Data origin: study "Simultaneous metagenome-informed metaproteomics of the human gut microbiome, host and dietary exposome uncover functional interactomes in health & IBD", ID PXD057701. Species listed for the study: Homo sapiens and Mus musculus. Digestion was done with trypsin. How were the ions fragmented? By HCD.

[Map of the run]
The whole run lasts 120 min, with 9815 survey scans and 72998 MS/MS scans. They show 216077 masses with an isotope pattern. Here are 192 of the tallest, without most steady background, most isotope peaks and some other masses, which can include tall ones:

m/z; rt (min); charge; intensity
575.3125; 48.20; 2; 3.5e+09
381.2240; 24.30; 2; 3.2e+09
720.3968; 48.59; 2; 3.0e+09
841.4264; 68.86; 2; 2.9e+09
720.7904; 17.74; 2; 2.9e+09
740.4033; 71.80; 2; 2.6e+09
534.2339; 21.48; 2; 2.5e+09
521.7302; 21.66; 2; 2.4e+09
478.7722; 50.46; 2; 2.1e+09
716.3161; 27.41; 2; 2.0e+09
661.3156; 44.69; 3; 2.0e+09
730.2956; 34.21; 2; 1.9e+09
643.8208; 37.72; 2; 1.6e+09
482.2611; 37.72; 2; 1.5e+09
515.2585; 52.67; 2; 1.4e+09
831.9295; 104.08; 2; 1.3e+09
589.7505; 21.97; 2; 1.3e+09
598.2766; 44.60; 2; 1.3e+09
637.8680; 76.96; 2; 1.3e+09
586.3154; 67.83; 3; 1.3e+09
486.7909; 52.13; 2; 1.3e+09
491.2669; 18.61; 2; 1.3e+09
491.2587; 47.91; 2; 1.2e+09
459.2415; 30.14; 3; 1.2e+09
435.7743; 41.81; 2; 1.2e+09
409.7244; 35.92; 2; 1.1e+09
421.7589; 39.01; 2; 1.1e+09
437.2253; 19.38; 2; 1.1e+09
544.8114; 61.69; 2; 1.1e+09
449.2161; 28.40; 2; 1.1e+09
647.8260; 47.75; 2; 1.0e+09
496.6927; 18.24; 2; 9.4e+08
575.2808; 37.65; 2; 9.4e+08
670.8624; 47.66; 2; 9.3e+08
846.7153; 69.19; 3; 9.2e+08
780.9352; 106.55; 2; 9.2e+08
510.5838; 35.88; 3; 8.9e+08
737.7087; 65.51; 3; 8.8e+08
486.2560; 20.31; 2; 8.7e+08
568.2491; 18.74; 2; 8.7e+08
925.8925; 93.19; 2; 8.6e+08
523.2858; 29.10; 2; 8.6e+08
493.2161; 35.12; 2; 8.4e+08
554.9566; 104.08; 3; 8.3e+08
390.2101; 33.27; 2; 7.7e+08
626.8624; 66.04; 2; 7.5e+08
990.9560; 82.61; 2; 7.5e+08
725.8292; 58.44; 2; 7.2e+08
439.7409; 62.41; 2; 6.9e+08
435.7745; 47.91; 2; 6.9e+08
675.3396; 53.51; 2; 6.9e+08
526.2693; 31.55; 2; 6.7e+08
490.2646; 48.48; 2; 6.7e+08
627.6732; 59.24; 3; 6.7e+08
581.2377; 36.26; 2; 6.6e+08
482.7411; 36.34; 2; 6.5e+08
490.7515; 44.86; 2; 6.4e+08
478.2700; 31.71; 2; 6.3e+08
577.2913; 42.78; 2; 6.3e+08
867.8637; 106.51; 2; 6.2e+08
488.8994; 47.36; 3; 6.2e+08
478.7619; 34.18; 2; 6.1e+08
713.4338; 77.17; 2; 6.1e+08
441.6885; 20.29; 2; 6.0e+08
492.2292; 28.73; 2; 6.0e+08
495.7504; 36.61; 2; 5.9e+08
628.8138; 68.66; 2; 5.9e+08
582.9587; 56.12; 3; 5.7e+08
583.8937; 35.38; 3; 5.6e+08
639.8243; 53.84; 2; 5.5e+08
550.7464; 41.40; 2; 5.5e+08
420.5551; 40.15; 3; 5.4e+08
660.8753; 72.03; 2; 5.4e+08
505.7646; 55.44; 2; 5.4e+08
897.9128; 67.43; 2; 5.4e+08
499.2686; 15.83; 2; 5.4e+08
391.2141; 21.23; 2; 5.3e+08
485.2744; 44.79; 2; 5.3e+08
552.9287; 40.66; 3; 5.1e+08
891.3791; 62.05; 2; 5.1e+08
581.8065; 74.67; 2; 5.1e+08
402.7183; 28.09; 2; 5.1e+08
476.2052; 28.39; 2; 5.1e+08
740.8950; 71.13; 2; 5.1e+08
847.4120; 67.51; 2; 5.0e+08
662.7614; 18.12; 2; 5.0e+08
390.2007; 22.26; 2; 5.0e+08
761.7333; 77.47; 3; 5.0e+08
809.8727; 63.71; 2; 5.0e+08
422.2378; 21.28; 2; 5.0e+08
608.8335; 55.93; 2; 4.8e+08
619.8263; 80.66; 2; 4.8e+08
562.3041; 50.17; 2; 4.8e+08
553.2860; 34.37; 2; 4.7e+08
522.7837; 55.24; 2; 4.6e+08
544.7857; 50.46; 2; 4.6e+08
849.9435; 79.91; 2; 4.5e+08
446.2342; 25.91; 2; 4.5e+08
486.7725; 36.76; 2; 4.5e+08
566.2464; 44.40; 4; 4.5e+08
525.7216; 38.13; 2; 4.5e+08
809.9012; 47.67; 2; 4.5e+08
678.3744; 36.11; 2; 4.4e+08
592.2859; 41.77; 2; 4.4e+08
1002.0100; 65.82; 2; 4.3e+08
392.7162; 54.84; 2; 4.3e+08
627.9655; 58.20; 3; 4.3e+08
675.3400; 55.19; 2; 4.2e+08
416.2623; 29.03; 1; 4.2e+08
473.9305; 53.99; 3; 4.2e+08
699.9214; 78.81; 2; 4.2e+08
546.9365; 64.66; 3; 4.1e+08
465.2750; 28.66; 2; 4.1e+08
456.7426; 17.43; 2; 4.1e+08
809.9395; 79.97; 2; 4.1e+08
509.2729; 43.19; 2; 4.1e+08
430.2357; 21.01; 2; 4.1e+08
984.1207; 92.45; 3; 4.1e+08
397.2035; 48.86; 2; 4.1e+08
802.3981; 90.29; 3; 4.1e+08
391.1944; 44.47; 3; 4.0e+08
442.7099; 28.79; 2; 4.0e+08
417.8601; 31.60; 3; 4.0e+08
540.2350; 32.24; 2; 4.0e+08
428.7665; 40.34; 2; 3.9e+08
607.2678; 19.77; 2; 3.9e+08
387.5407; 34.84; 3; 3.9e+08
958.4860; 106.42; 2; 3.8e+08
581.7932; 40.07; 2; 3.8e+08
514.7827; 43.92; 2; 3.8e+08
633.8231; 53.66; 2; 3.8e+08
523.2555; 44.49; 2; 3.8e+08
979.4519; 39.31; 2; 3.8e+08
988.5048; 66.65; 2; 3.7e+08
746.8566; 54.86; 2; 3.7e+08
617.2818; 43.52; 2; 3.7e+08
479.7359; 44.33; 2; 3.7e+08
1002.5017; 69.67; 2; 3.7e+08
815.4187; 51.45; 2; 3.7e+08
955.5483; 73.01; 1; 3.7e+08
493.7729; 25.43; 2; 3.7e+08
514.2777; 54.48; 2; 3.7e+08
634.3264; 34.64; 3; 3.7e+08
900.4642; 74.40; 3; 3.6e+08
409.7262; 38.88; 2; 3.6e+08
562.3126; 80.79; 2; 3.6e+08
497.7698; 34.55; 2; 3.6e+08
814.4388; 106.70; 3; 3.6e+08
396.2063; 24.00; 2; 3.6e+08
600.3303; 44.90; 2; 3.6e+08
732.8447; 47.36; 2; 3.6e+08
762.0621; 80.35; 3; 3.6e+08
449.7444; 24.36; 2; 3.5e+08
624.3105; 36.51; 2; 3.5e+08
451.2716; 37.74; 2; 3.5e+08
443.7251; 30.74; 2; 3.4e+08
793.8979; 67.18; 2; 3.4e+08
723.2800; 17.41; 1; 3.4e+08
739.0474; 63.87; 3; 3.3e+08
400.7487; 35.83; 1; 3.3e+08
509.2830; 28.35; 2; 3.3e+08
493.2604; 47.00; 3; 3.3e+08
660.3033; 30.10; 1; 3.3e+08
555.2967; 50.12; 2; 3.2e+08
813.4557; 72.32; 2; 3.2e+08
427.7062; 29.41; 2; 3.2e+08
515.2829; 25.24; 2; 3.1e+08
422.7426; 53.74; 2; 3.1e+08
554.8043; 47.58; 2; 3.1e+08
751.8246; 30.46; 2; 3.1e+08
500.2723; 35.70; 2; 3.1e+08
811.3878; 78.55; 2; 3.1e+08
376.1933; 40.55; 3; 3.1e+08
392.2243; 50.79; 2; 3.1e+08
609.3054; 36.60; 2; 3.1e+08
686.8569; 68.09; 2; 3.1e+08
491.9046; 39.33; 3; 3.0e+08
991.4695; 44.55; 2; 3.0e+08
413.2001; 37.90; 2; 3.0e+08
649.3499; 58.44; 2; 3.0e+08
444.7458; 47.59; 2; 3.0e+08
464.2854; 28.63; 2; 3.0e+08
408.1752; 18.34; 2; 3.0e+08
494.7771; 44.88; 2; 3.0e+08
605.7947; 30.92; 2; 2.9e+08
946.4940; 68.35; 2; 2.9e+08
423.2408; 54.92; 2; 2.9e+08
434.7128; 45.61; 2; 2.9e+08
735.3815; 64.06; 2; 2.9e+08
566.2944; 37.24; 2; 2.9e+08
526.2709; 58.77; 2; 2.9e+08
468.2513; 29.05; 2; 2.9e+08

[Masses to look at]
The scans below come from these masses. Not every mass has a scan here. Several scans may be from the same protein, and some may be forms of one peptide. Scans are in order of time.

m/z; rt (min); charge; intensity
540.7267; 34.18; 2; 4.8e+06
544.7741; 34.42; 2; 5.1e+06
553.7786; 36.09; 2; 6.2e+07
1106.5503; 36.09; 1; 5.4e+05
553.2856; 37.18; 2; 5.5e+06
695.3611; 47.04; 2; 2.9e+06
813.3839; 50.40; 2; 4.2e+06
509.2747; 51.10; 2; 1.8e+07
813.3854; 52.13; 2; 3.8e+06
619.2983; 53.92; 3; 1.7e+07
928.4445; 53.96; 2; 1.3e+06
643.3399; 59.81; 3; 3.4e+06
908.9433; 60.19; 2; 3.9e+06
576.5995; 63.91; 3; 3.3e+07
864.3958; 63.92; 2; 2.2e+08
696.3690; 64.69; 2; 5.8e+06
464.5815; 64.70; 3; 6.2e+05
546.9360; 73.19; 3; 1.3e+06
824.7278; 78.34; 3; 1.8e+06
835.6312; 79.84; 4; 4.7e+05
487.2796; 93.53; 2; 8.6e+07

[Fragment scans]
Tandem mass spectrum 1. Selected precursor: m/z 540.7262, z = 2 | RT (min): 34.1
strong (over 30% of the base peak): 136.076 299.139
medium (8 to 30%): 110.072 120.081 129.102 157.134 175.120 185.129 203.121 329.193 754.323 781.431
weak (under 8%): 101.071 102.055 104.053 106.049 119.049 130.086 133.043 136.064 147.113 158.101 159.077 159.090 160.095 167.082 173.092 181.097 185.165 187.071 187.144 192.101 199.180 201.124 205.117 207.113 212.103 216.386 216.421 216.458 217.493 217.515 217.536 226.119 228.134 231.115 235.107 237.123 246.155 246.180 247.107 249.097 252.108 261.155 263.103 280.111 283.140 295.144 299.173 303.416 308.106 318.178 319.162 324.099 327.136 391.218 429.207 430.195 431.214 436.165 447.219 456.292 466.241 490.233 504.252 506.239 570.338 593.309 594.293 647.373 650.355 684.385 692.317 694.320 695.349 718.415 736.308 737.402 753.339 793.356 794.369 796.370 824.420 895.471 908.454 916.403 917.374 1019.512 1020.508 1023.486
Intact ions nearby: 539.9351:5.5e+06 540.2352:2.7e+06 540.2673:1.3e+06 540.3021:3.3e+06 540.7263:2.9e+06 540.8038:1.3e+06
Interpreted peaks: 120.08 imm(F); 129.10 y1-H2O; 130.09 y1-NH3; 133.04 imm(C(cam)); 136.08 imm(Y); 147.11 y1; 261.16 y2; 299.14 a2; 318.18 y3; 327.14 b2; 429.21 y4-H2O; 430.20 y4-NH3; 447.22 y4; 594.29 y5; 754.32 y6; 917.37 y7
Best match: YYC[Carbamidomethyl]FQ[Deamidated]GNK (prob. 60%); alternatively YYC[Carbamidomethyl]FQGN[Deamidated]K (prob. 35%)
From: Hemopexin (Hpx, Q91X72, Mus musculus)

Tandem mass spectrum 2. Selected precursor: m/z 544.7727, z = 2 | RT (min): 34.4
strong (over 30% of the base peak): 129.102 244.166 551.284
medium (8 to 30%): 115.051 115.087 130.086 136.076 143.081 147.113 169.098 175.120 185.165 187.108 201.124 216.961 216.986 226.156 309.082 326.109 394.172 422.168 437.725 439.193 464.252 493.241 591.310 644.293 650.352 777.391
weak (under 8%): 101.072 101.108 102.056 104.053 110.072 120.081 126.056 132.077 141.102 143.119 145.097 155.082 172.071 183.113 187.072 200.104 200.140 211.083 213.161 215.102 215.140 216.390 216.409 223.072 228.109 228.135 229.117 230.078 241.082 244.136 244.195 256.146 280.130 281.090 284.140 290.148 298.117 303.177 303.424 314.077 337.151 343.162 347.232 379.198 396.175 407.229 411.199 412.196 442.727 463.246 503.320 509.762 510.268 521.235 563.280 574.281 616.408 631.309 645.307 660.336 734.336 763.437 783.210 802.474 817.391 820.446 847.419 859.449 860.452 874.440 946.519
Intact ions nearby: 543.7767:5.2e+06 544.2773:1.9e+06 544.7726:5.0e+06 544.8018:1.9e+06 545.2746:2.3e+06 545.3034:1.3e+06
Interpreted peaks: 101.11 imm(K); 115.05 b2; 129.10 y1-H2O; 130.09 y1-NH3; 136.08 imm(Y); 147.11 y1; 211.08 b3-H2O; 226.16 y2-H2O; 244.17 y2; 298.12 a4; 309.08 b4-NH3; 326.11 b4; 407.23 y3; 411.20 a5; 422.17 b5-NH3; 439.19 b5; 464.25 y4; 521.24 b6-NH3; 551.28 y5; 650.35 y6; 763.44 y7; 860.45 y8
Best match: GGNN[Ammonia-loss]LVSGYPK (prob. 70%); alternatively GGN[Ammonia-loss]NLVSGYPK (prob. 5%)
From: Hemopexin (Hpx, Q91X72, Mus musculus), if the peptide is right

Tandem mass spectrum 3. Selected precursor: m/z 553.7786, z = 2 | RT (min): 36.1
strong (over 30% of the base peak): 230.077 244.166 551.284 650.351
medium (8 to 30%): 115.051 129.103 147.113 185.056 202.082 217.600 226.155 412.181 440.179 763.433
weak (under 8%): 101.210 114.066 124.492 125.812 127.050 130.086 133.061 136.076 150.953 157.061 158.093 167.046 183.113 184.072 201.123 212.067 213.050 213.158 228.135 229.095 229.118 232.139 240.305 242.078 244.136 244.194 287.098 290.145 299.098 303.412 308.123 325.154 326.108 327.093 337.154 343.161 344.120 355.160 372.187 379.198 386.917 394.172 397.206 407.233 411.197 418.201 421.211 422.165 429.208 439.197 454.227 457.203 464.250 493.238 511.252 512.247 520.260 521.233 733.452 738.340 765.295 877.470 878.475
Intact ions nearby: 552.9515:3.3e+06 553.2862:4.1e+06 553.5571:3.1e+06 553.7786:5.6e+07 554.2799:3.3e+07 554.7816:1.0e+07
Interpreted peaks: 115.05 b2; 129.10 y1-H2O; 130.09 y1-NH3; 136.08 imm(Y); 147.11 y1; 202.08 a3; 212.07 b3-H2O; 213.05 b3-NH3; 213.16 internal LV; 226.16 y2-H2O; 228.14 internal NL; 230.08 b3; 244.17 y2; 287.10 internal GN[Deamidated]N; 308.12 internal SGY; 326.11 b4-H2O; 327.09 b4-NH3; 343.16 internal N[Deamidated]NL; 344.12 b4; 407.23 y3; 429.21 a5; 439.20 b5-H2O; 440.18 b5-NH3; 457.20 b5; 464.25 y4; 551.28 y5; 650.35 y6; 763.43 y7; 877.47 y8
Best match: GGN[Deamidated]NLVSGYPK (prob. 95%)
From: Hemopexin (Hpx, Q91X72, Mus musculus)

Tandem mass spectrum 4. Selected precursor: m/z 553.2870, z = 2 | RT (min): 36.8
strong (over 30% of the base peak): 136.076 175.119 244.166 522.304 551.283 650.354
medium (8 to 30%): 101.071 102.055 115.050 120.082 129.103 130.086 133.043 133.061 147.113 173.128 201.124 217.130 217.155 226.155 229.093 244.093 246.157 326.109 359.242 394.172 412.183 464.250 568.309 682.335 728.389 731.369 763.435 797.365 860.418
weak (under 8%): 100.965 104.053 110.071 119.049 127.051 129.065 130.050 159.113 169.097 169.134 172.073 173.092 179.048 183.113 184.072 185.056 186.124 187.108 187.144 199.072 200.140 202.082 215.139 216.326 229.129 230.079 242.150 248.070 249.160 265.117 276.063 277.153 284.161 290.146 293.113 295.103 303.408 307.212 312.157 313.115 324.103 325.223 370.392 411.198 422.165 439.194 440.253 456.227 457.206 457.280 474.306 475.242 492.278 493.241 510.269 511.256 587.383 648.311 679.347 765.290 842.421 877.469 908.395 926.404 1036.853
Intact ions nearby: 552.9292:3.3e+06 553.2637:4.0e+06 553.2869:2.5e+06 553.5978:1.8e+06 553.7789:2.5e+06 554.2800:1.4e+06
Against scan 3, the neutral mass is about 0.98 Da lighter. Recurring here: scan 3's b2, y1, y2, y4, y5, y6 and y7. Shifted by that mass: that scan's b3 to 229.09.
Interpreted peaks: 115.05 b2; 129.10 y1-H2O; 130.09 y1-NH3; 136.08 imm(Y); 147.11 y1; 229.09 b3; 244.17 y2; 326.11 b4-NH3; 439.19 b5-NH3; 464.25 y4; 551.28 y5; 650.35 y6; 763.44 y7
Best match: GGNNLVSGYPK (prob. 99%)
From: Hemopexin (Hpx, Q91X72, Mus musculus)
Another precursor seems to contribute: KPVDQYEDC[Carbamidomethyl]YLAR, charge 3, m/z 552.93; its peaks: 175.12 y1; 226.16 b2; 246.16 y2; 325.22 b3; 359.24 y3; 440.25 b4; 522.30 y4; 568.31 b5; 682.34 y5; 731.37 b6; 797.37 y6; 860.42 b7; 926.40 y7

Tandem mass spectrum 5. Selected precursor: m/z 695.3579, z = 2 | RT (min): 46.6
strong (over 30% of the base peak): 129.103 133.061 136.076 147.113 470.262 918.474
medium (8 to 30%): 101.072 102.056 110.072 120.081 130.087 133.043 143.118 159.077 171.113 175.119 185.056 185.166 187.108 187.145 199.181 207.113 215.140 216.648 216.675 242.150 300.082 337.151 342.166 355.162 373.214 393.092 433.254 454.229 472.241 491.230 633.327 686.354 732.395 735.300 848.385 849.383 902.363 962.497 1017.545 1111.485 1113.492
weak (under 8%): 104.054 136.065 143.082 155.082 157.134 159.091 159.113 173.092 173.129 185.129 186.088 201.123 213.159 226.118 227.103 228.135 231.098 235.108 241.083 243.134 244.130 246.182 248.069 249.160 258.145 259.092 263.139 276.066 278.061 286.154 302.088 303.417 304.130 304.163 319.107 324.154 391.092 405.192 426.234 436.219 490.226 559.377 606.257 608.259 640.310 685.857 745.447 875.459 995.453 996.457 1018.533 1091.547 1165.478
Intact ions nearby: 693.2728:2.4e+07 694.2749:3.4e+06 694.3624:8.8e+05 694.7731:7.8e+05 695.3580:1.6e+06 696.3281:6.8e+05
Interpreted peaks: 102.06 a1; 129.10 y1-H2O; 130.09 y1-NH3; 136.08 imm(Y); 147.11 y1; 159.09 imm(W); 258.15 y2-H2O; 324.15 internal PPE; 355.16 b3-H2O; 454.23 b4-H2O; 470.26 y4; 472.24 b4; 633.33 y5; 640.31 b5-H2O; 686.35 precursor-H2O++; 732.40 y6; 918.47 y7; 1017.55 y8
Best match: EDKVWVYPPEK (prob. 99%)
From: Hemopexin (Hpx, Q91X72, Mus musculus)

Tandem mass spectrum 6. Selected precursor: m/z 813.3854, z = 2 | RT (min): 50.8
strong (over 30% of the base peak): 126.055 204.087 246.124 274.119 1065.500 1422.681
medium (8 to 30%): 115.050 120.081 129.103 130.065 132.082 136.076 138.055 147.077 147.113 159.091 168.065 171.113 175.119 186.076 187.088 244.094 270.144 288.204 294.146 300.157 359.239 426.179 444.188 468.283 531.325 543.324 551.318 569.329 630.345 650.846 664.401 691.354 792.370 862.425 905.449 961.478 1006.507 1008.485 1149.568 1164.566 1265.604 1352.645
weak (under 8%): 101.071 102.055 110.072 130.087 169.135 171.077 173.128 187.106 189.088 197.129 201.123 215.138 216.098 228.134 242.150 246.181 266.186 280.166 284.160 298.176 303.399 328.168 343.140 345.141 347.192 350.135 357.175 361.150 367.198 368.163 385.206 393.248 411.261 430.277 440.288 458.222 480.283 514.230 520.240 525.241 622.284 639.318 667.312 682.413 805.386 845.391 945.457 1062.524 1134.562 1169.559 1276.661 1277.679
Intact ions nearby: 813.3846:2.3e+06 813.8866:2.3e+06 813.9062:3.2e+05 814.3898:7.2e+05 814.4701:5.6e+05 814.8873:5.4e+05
Interpreted peaks: 159.09 imm(W); 175.12 y1; 246.12 a2; 274.12 b2; 288.20 y2; 343.14 b3-H2O; 359.24 y3; 361.15 b3; 430.28 y4; 444.19 b4-H2O; 531.33 y5; 691.35 y6; 1008.49 y7; 1065.50 y8; 1164.57 y9; 1265.60 y10; 1352.65 y11
Best match: SWSTVGN[HexNAc]C[Carbamidomethyl]TAALR (prob. 85%)
From: Hemopexin (Hpx, Q91X72, Mus musculus)

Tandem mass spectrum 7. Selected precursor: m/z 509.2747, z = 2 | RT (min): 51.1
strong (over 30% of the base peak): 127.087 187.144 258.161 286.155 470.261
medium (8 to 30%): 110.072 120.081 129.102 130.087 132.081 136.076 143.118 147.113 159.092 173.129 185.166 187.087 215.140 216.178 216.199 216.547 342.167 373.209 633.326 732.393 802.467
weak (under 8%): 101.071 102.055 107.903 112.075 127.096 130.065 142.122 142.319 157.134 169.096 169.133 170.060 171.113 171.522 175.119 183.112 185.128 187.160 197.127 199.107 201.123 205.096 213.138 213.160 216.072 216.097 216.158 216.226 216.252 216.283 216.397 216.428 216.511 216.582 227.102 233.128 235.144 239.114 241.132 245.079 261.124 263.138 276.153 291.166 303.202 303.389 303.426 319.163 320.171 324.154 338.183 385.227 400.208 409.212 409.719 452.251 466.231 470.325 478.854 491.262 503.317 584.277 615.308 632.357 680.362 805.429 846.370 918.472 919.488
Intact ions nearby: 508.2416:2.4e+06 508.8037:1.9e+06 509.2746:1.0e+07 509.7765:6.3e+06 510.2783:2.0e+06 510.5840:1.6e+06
Against scan 5, the neutral mass is about 372.17 Da lighter. Shared peaks include scan 5's y1, y4, y5, y6 and y7.
Interpreted peaks: 102.06 imm(E); 129.10 y1-H2O; 130.09 y1-NH3; 136.08 imm(Y); 147.11 y1; 159.09 imm(W); 258.16 a2; 276.15 y2; 286.16 b2; 324.15 internal PPE; 373.21 y3; 385.23 b3; 452.25 y4-H2O; 470.26 y4; 615.31 y5-H2O; 633.33 y5; 732.39 y6; 918.47 y7
Best match: VWVYPPEK (prob. 99%)
From: Hemopexin (Hpx, Q91X72, Mus musculus)

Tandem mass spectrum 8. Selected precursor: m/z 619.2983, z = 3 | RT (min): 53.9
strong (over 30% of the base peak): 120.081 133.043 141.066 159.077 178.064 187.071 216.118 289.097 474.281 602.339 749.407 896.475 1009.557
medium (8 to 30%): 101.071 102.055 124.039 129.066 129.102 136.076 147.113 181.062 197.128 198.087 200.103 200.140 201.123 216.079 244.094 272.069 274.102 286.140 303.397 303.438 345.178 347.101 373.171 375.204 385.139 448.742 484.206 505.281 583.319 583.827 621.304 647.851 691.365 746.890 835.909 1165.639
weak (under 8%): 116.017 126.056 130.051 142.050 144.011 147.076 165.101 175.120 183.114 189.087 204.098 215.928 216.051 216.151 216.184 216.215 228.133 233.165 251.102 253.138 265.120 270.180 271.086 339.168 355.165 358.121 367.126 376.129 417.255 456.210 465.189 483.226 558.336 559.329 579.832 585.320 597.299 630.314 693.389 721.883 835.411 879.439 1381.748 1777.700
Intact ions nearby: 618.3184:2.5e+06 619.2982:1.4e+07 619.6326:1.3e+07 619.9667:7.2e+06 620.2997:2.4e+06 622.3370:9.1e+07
Interpreted peaks: 101.07 imm(Q); 102.06 imm(E); 120.08 imm(F); 129.10 y1-H2O; 133.04 imm(C(cam)); 147.11 y1; 159.08 a2; 187.07 b2; 270.18 internal GVL; 274.10 internal SEG; 286.14 internal EGV; 289.10 internal C[Carbamidomethyl]Q; 347.10 b3; 358.12 internal C[Carbamidomethyl]QS-H2O; 373.17 internal SEGV; 375.20 y6++; 376.13 internal C[Carbamidomethyl]QS; 417.26 y3; 448.74 y7++; 474.28 y4; 505.28 y8++; 583.32 y10++; 602.34 y5; 647.85 y11++; 691.37 y12++; 746.89 y13-NH3++; 749.41 y6; 835.41 y14++; 835.91 y14++ M+1; 879.44 y7-NH3; 896.48 y7; 1009.56 y8; 1165.64 y10
Best match: GEC[Carbamidomethyl]QSEGVLFFQGNRK (prob. 99%)
From: Hemopexin (Hpx, Q91X72, Mus musculus)

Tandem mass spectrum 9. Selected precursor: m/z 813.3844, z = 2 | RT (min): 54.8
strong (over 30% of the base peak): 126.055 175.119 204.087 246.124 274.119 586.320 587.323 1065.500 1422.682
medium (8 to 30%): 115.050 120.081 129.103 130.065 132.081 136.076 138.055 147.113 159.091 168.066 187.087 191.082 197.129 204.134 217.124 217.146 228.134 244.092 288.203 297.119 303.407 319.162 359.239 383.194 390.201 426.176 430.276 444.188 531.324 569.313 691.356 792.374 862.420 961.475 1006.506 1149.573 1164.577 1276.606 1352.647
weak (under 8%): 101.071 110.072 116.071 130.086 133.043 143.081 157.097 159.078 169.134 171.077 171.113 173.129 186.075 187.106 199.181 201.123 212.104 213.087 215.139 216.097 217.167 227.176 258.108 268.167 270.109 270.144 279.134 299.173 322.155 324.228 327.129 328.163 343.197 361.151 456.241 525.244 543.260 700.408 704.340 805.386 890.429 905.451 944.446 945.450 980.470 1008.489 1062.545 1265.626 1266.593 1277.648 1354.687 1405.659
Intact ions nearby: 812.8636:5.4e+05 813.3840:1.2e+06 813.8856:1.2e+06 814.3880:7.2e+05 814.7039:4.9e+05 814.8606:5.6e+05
The same precursor as scan 6, but 4 min later. Recurring here: that scan's y3, y4, y5, y6, y8, y9, y10 and y11.
Interpreted peaks: 133.04 imm(C(cam)); 159.09 imm(W); 175.12 y1; 246.12 a2; 274.12 b2; 288.20 y2; 359.24 y3; 361.15 b3; 430.28 y4; 444.19 b4-H2O; 531.32 y5; 543.26 b5-H2O; 691.36 y6; 1065.50 y8; 1164.58 y9; 1265.63 y10; 1352.65 y11
Best match: SWSTVGN[HexNAc]C[Carbamidomethyl]TAALR (prob. 90%)
From: Hemopexin (Hpx, Q91X72, Mus musculus)

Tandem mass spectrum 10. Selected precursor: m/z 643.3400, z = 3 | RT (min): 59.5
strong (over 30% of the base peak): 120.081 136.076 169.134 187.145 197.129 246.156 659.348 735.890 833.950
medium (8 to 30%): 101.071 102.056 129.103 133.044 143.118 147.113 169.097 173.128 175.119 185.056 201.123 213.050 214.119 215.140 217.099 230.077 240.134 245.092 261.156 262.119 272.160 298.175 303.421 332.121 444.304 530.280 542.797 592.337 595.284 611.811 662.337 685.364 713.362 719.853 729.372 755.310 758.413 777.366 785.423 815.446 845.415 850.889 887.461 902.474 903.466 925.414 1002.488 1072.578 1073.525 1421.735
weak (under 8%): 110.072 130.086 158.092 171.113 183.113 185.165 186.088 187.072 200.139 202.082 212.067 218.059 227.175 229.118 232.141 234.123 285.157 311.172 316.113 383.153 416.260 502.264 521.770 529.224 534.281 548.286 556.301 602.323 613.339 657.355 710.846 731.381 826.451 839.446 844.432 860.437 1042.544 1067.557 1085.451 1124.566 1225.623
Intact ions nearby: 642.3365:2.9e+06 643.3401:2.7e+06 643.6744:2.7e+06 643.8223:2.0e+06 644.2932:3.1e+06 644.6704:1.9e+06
Interpreted peaks: 102.06 imm(E); 120.08 imm(F); 136.08 imm(Y); 158.09 y1-NH3; 175.12 y1; 234.12 a2; 245.09 b2-NH3; 246.16 y2; 262.12 b2; 298.18 internal PVT; 311.17 internal NPV; 534.28 y9-NH3++; 542.80 y9++; 556.30 y15+++; 592.34 y10++; 685.36 y12++; 735.89 y13++; 785.42 y14++; 833.95 y15++; 1067.56 y9-NH3
Best match: FNPVTGEVPPRYPLDAR (prob. 98%)
From: Hemopexin (Hpx, Q91X72, Mus musculus)
Another precursor seems to contribute: VNADEVGGEALGR, charge 2, m/z 643.82; its peaks: 214.12 b2; 232.14 y2; 285.16 b3; 416.26 y4; 529.22 b5; 602.32 y6; 659.35 y7; 758.41 y8; 887.46 y9; 1002.49 y10; 1073.53 y11

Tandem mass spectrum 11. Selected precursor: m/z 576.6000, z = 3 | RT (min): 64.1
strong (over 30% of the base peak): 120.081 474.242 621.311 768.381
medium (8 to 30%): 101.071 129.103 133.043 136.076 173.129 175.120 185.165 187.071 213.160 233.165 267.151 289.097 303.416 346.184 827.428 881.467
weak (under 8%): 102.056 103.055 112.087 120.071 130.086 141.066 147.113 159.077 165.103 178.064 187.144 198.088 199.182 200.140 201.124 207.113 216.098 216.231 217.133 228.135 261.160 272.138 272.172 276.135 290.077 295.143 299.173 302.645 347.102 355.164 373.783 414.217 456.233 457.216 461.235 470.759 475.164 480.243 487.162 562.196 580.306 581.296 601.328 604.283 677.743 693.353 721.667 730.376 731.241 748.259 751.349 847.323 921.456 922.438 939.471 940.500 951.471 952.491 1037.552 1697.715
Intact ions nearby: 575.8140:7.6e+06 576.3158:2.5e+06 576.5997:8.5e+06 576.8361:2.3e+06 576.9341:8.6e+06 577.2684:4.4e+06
Relative to scan 8, this peptide measures about 128.09 Da lighter. Shared peaks include scan 8's b2 and b3. Moved by the same mass: that scan's y4 to 346.18 (y3 here), y5 to 474.24 (y4 here), y6 to 621.31 (y5 here), y7 to 768.38 (y6 here), y8 to 881.47 (y7 here).
Interpreted peaks: 101.07 imm(Q); 102.06 imm(E); 112.09 imm(R-NH3); 120.08 imm(F); 133.04 imm(C(cam)); 159.08 a2; 175.12 y1; 185.17 internal VL-CO; 187.07 b2; 198.09 internal QS-H2O; 213.16 internal VL; 216.10 internal QS; 233.17 internal LF-CO; 261.16 internal LF; 267.15 internal FF-CO; 272.14 y2-NH3; 276.14 internal FQ; 289.10 internal C[Carbamidomethyl]Q; 295.14 internal FF; 302.65 y5-NH3++; 346.18 y3; 347.10 b3; 456.23 y4-H2O; 457.22 y4-NH3; 461.24 y12+++; 474.24 y4; 475.16 b4; 562.20 b5; 604.28 y5-NH3; 621.31 y5; 748.26 b7; 751.35 y6-NH3; 768.38 y6; 847.32 b8; 881.47 y7; 1037.55 y9
Best match: GEC[Carbamidomethyl]QSEGVLFFQGNR (prob. 99%)
From: Hemopexin (Hpx, Q91X72, Mus musculus)

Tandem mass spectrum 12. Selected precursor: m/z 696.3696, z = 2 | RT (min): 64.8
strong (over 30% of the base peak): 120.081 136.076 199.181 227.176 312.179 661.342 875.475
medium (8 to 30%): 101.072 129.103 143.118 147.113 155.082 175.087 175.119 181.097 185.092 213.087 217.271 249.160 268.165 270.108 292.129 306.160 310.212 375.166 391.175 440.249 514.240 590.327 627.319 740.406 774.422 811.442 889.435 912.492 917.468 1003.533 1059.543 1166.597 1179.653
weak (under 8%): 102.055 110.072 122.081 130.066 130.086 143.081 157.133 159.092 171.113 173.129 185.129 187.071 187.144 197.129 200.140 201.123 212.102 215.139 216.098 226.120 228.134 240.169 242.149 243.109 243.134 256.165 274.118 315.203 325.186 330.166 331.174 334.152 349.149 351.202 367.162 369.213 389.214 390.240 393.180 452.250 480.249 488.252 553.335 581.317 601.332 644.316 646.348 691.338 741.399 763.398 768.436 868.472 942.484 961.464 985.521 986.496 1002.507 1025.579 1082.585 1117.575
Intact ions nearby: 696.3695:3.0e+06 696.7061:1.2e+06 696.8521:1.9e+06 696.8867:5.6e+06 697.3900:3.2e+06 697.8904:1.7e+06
Interpreted peaks: 110.07 imm(H); 175.12 y1; 185.09 a2; 213.09 b2; 268.17 internal PGL; 270.11 internal DPG; 292.13 b3-H2O; 312.18 y2; 349.15 b4-H2O; 367.16 b4; 369.21 internal PGLT; 440.25 internal PGLTA; 452.25 a5; 480.25 b5; 514.24 y4; 553.34 internal PGLTAL; 581.32 y11-H2O++; 590.33 y11++; 627.32 y5; 740.41 y6; 811.44 y7; 912.49 y8; 1025.58 y9; 1082.59 y10; 1179.65 y11
Best match: PDPGLTALLSDHR (prob. 99%)
From: Hemopexin (Hpx, Q91X72, Mus musculus)

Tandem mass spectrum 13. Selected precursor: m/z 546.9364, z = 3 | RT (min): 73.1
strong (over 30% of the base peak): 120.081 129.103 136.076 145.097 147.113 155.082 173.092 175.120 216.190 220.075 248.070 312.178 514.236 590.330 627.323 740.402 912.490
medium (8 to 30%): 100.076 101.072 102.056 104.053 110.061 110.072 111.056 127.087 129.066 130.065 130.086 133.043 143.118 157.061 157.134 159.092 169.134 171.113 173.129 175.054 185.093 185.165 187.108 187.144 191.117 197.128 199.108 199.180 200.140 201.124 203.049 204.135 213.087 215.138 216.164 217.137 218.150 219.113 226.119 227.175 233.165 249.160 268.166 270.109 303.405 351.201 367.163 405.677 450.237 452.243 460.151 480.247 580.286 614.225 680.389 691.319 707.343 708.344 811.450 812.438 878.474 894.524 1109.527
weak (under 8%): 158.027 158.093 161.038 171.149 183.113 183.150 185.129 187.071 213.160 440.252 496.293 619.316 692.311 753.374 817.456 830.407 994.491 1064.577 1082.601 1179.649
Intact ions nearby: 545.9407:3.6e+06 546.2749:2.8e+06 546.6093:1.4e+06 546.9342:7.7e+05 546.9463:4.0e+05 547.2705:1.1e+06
Relative to scan 12, this peptide measures about 247.06 Da heavier. Recurring here: that scan's y4, y5, y6, y7, y8, y10, y11 and y11++. Moved by the same mass: scan 12's b2 to 460.15 (b4 here), b4 to 614.23 (b6 here).
Interpreted peaks: 110.07 imm(H); 133.04 a1; 158.09 y1-NH3; 175.12 y1; 220.08 a2; 248.07 b2; 268.17 internal PGL; 270.11 internal DPG; 312.18 y2; 367.16 internal PDPG; 440.25 internal PGLTA; 460.15 b4; 480.25 internal PDPGL; 514.24 y4; 590.33 y11++; 614.23 b6; 627.32 y5; 740.40 y6; 811.45 y7; 912.49 y8; 1064.58 y10-H2O; 1082.60 y10; 1179.65 y11
Best match: C[Carbamidomethyl]SPDPGLTALLSDHR (prob. 99%)
From: Hemopexin (Hpx, Q91X72, Mus musculus)

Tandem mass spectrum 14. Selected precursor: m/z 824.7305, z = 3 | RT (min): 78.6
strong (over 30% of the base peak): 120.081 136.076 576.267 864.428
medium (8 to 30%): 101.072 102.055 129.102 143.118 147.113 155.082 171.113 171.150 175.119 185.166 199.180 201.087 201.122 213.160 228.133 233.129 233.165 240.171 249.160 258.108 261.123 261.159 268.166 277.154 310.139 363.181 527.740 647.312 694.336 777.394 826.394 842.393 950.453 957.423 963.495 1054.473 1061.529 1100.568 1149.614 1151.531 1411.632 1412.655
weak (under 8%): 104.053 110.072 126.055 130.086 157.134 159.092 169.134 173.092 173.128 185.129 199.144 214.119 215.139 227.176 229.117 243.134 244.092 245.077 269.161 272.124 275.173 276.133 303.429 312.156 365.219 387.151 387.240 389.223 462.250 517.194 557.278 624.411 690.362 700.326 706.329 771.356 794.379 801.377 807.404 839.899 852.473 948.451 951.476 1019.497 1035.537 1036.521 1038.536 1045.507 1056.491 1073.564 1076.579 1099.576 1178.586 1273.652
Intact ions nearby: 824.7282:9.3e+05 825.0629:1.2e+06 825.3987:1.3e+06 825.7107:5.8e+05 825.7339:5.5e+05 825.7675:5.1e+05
Interpreted peaks: 101.07 imm(Q); 102.06 imm(E); 110.07 imm(H); 120.08 imm(F); 136.08 imm(Y); 175.12 y1; 233.17 a2; 258.11 internal DAA; 261.16 b2; 268.17 internal PGI; 310.14 internal PPD; 365.22 internal PGIP; 387.15 internal QEE; 389.22 b3; 527.74 y9++; 576.27 y10++; 647.31 b5; 700.33 y5; 706.33 y12++; 771.36 y6; 794.38 b6; 839.90 y15++; 842.39 y7; 948.45 b8; 957.42 y8; 1054.47 y9; 1061.53 b9; 1151.53 y10; 1411.63 y12
Best match: LFQEEFPGIPYPPDAAVEC[Carbamidomethyl]HR (prob. 99%)
From: Hemopexin (Hpx, Q91X72, Mus musculus)

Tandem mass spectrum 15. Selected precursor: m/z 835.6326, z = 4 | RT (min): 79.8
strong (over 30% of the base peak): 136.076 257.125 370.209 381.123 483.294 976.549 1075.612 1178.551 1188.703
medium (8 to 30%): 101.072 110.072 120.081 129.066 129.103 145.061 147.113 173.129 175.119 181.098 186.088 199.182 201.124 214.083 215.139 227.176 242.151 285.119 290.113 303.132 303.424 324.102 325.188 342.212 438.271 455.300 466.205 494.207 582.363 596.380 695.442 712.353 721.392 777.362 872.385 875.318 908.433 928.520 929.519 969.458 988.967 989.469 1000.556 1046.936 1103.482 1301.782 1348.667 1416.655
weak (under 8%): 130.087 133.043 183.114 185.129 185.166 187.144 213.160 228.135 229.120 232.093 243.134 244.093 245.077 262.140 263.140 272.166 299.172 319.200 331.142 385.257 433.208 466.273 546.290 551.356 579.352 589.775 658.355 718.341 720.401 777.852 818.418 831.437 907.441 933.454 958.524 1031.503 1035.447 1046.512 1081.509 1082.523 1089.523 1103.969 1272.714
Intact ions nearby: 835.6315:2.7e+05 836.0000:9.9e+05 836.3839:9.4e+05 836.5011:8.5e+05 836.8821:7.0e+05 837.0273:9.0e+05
Interpreted peaks: 110.07 imm(H); 120.08 imm(F); 129.10 y1-H2O; 130.09 y1-NH3; 133.04 imm(C(cam)); 136.08 imm(Y); 147.11 y1; 173.13 a2; 183.11 b2-H2O; 201.12 b2; 262.14 y2; 712.35 y6; 777.36 y13++; 872.39 y7; 907.44 y15++; 988.97 y16++; 989.47 y16++ M+1; 1035.45 y8; 1416.66 y12
Best match: SLGPNTC[Carbamidomethyl]SSN[Deamidated]GSSLYFIHGPNLYC[Carbamidomethyl]YSSIDK (prob. 70%); alternatively SLGPN[Deamidated]TC[Carbamidomethyl]SSNGSSLYFIHGPNLYC[Carbamidomethyl]YSSIDK (prob. 15%); alternatively SLGPNTC[Carbamidomethyl]SSNGSSLYFIHGPNLYC[Carbamidomethyl]YSSIDK isolated at M+1 (prob. 5%)
From: Hemopexin (Hpx, Q91X72, Mus musculus)

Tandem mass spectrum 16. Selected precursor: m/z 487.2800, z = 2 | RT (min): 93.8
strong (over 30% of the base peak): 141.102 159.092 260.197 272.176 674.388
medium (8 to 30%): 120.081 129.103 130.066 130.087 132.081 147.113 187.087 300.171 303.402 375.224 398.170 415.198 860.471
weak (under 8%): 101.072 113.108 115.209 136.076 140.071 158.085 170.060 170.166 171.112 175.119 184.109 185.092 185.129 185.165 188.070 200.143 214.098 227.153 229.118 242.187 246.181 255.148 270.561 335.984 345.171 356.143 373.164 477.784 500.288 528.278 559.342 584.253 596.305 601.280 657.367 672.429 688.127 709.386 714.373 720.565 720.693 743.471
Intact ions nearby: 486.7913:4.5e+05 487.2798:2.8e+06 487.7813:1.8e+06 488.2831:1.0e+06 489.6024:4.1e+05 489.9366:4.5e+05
Interpreted peaks: 129.10 y1-H2O; 130.09 y1-NH3; 147.11 y1; 159.09 imm(W); 229.12 internal LD; 242.19 y2-H2O; 260.20 y2; 272.18 a2; 300.17 b2; 345.17 internal WW-CO; 373.16 internal WW; 375.22 y3; 415.20 internal WLD; 601.28 internal WWLD; 657.37 y5-NH3; 674.39 y5; 860.47 y6
Best match: LWWLDLK (prob. 80%)
From: Hemopexin (Hpx, Q91X72, Mus musculus), if the peptide is right

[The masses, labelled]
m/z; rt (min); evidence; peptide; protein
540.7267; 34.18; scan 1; YYC[Carbamidomethyl]FQ[Deamidated]GNK (site uncertain); Hpx
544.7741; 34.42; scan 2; GGNN[Ammonia-loss]LVSGYPK (uncertain); Hpx, if the peptide is right
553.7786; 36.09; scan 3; GGN[Deamidated]NLVSGYPK; Hpx
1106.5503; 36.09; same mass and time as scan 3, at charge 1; GGN[Deamidated]NLVSGYPK; Hpx
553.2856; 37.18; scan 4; GGNNLVSGYPK; Hpx
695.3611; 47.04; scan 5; EDKVWVYPPEK; Hpx
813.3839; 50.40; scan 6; SWSTVGN[HexNAc]C[Carbamidomethyl]TAALR; Hpx
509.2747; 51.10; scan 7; VWVYPPEK; Hpx
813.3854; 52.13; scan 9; SWSTVGN[HexNAc]C[Carbamidomethyl]TAALR; Hpx
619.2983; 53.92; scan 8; GEC[Carbamidomethyl]QSEGVLFFQGNRK; Hpx
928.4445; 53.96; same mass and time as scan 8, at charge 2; GEC[Carbamidomethyl]QSEGVLFFQGNRK; Hpx
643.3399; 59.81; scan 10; FNPVTGEVPPRYPLDAR; Hpx
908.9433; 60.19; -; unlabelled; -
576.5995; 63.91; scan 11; GEC[Carbamidomethyl]QSEGVLFFQGNR; Hpx
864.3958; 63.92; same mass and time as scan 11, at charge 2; GEC[Carbamidomethyl]QSEGVLFFQGNR; Hpx
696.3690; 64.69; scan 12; PDPGLTALLSDHR; Hpx
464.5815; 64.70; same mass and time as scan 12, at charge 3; PDPGLTALLSDHR; Hpx
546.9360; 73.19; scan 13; C[Carbamidomethyl]SPDPGLTALLSDHR; Hpx
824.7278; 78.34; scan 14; LFQEEFPGIPYPPDAAVEC[Carbamidomethyl]HR; Hpx
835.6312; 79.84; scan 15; SLGPNTC[Carbamidomethyl]SSN[Deamidated]GSSLYFIHGPNLYC[Carbamidomethyl]YSSIDK (uncertain); Hpx
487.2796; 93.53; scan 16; LWWLDLK (uncertain); Hpx, if the peptide is right

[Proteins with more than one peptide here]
- Scans 1, 3, 4, 5, 6, 7, 8, 9, 10, 11, 12, 13, 14 and 15: 12 peptides of Hemopexin (Hpx, Q91X72, Mus musculus). These scans cover residues 112-122, 130-166, 180-192, 197-204, 208-224, 255-269, 331-341 and 410-439 of its 460 residues. Scans 2 and 16 may belong here too.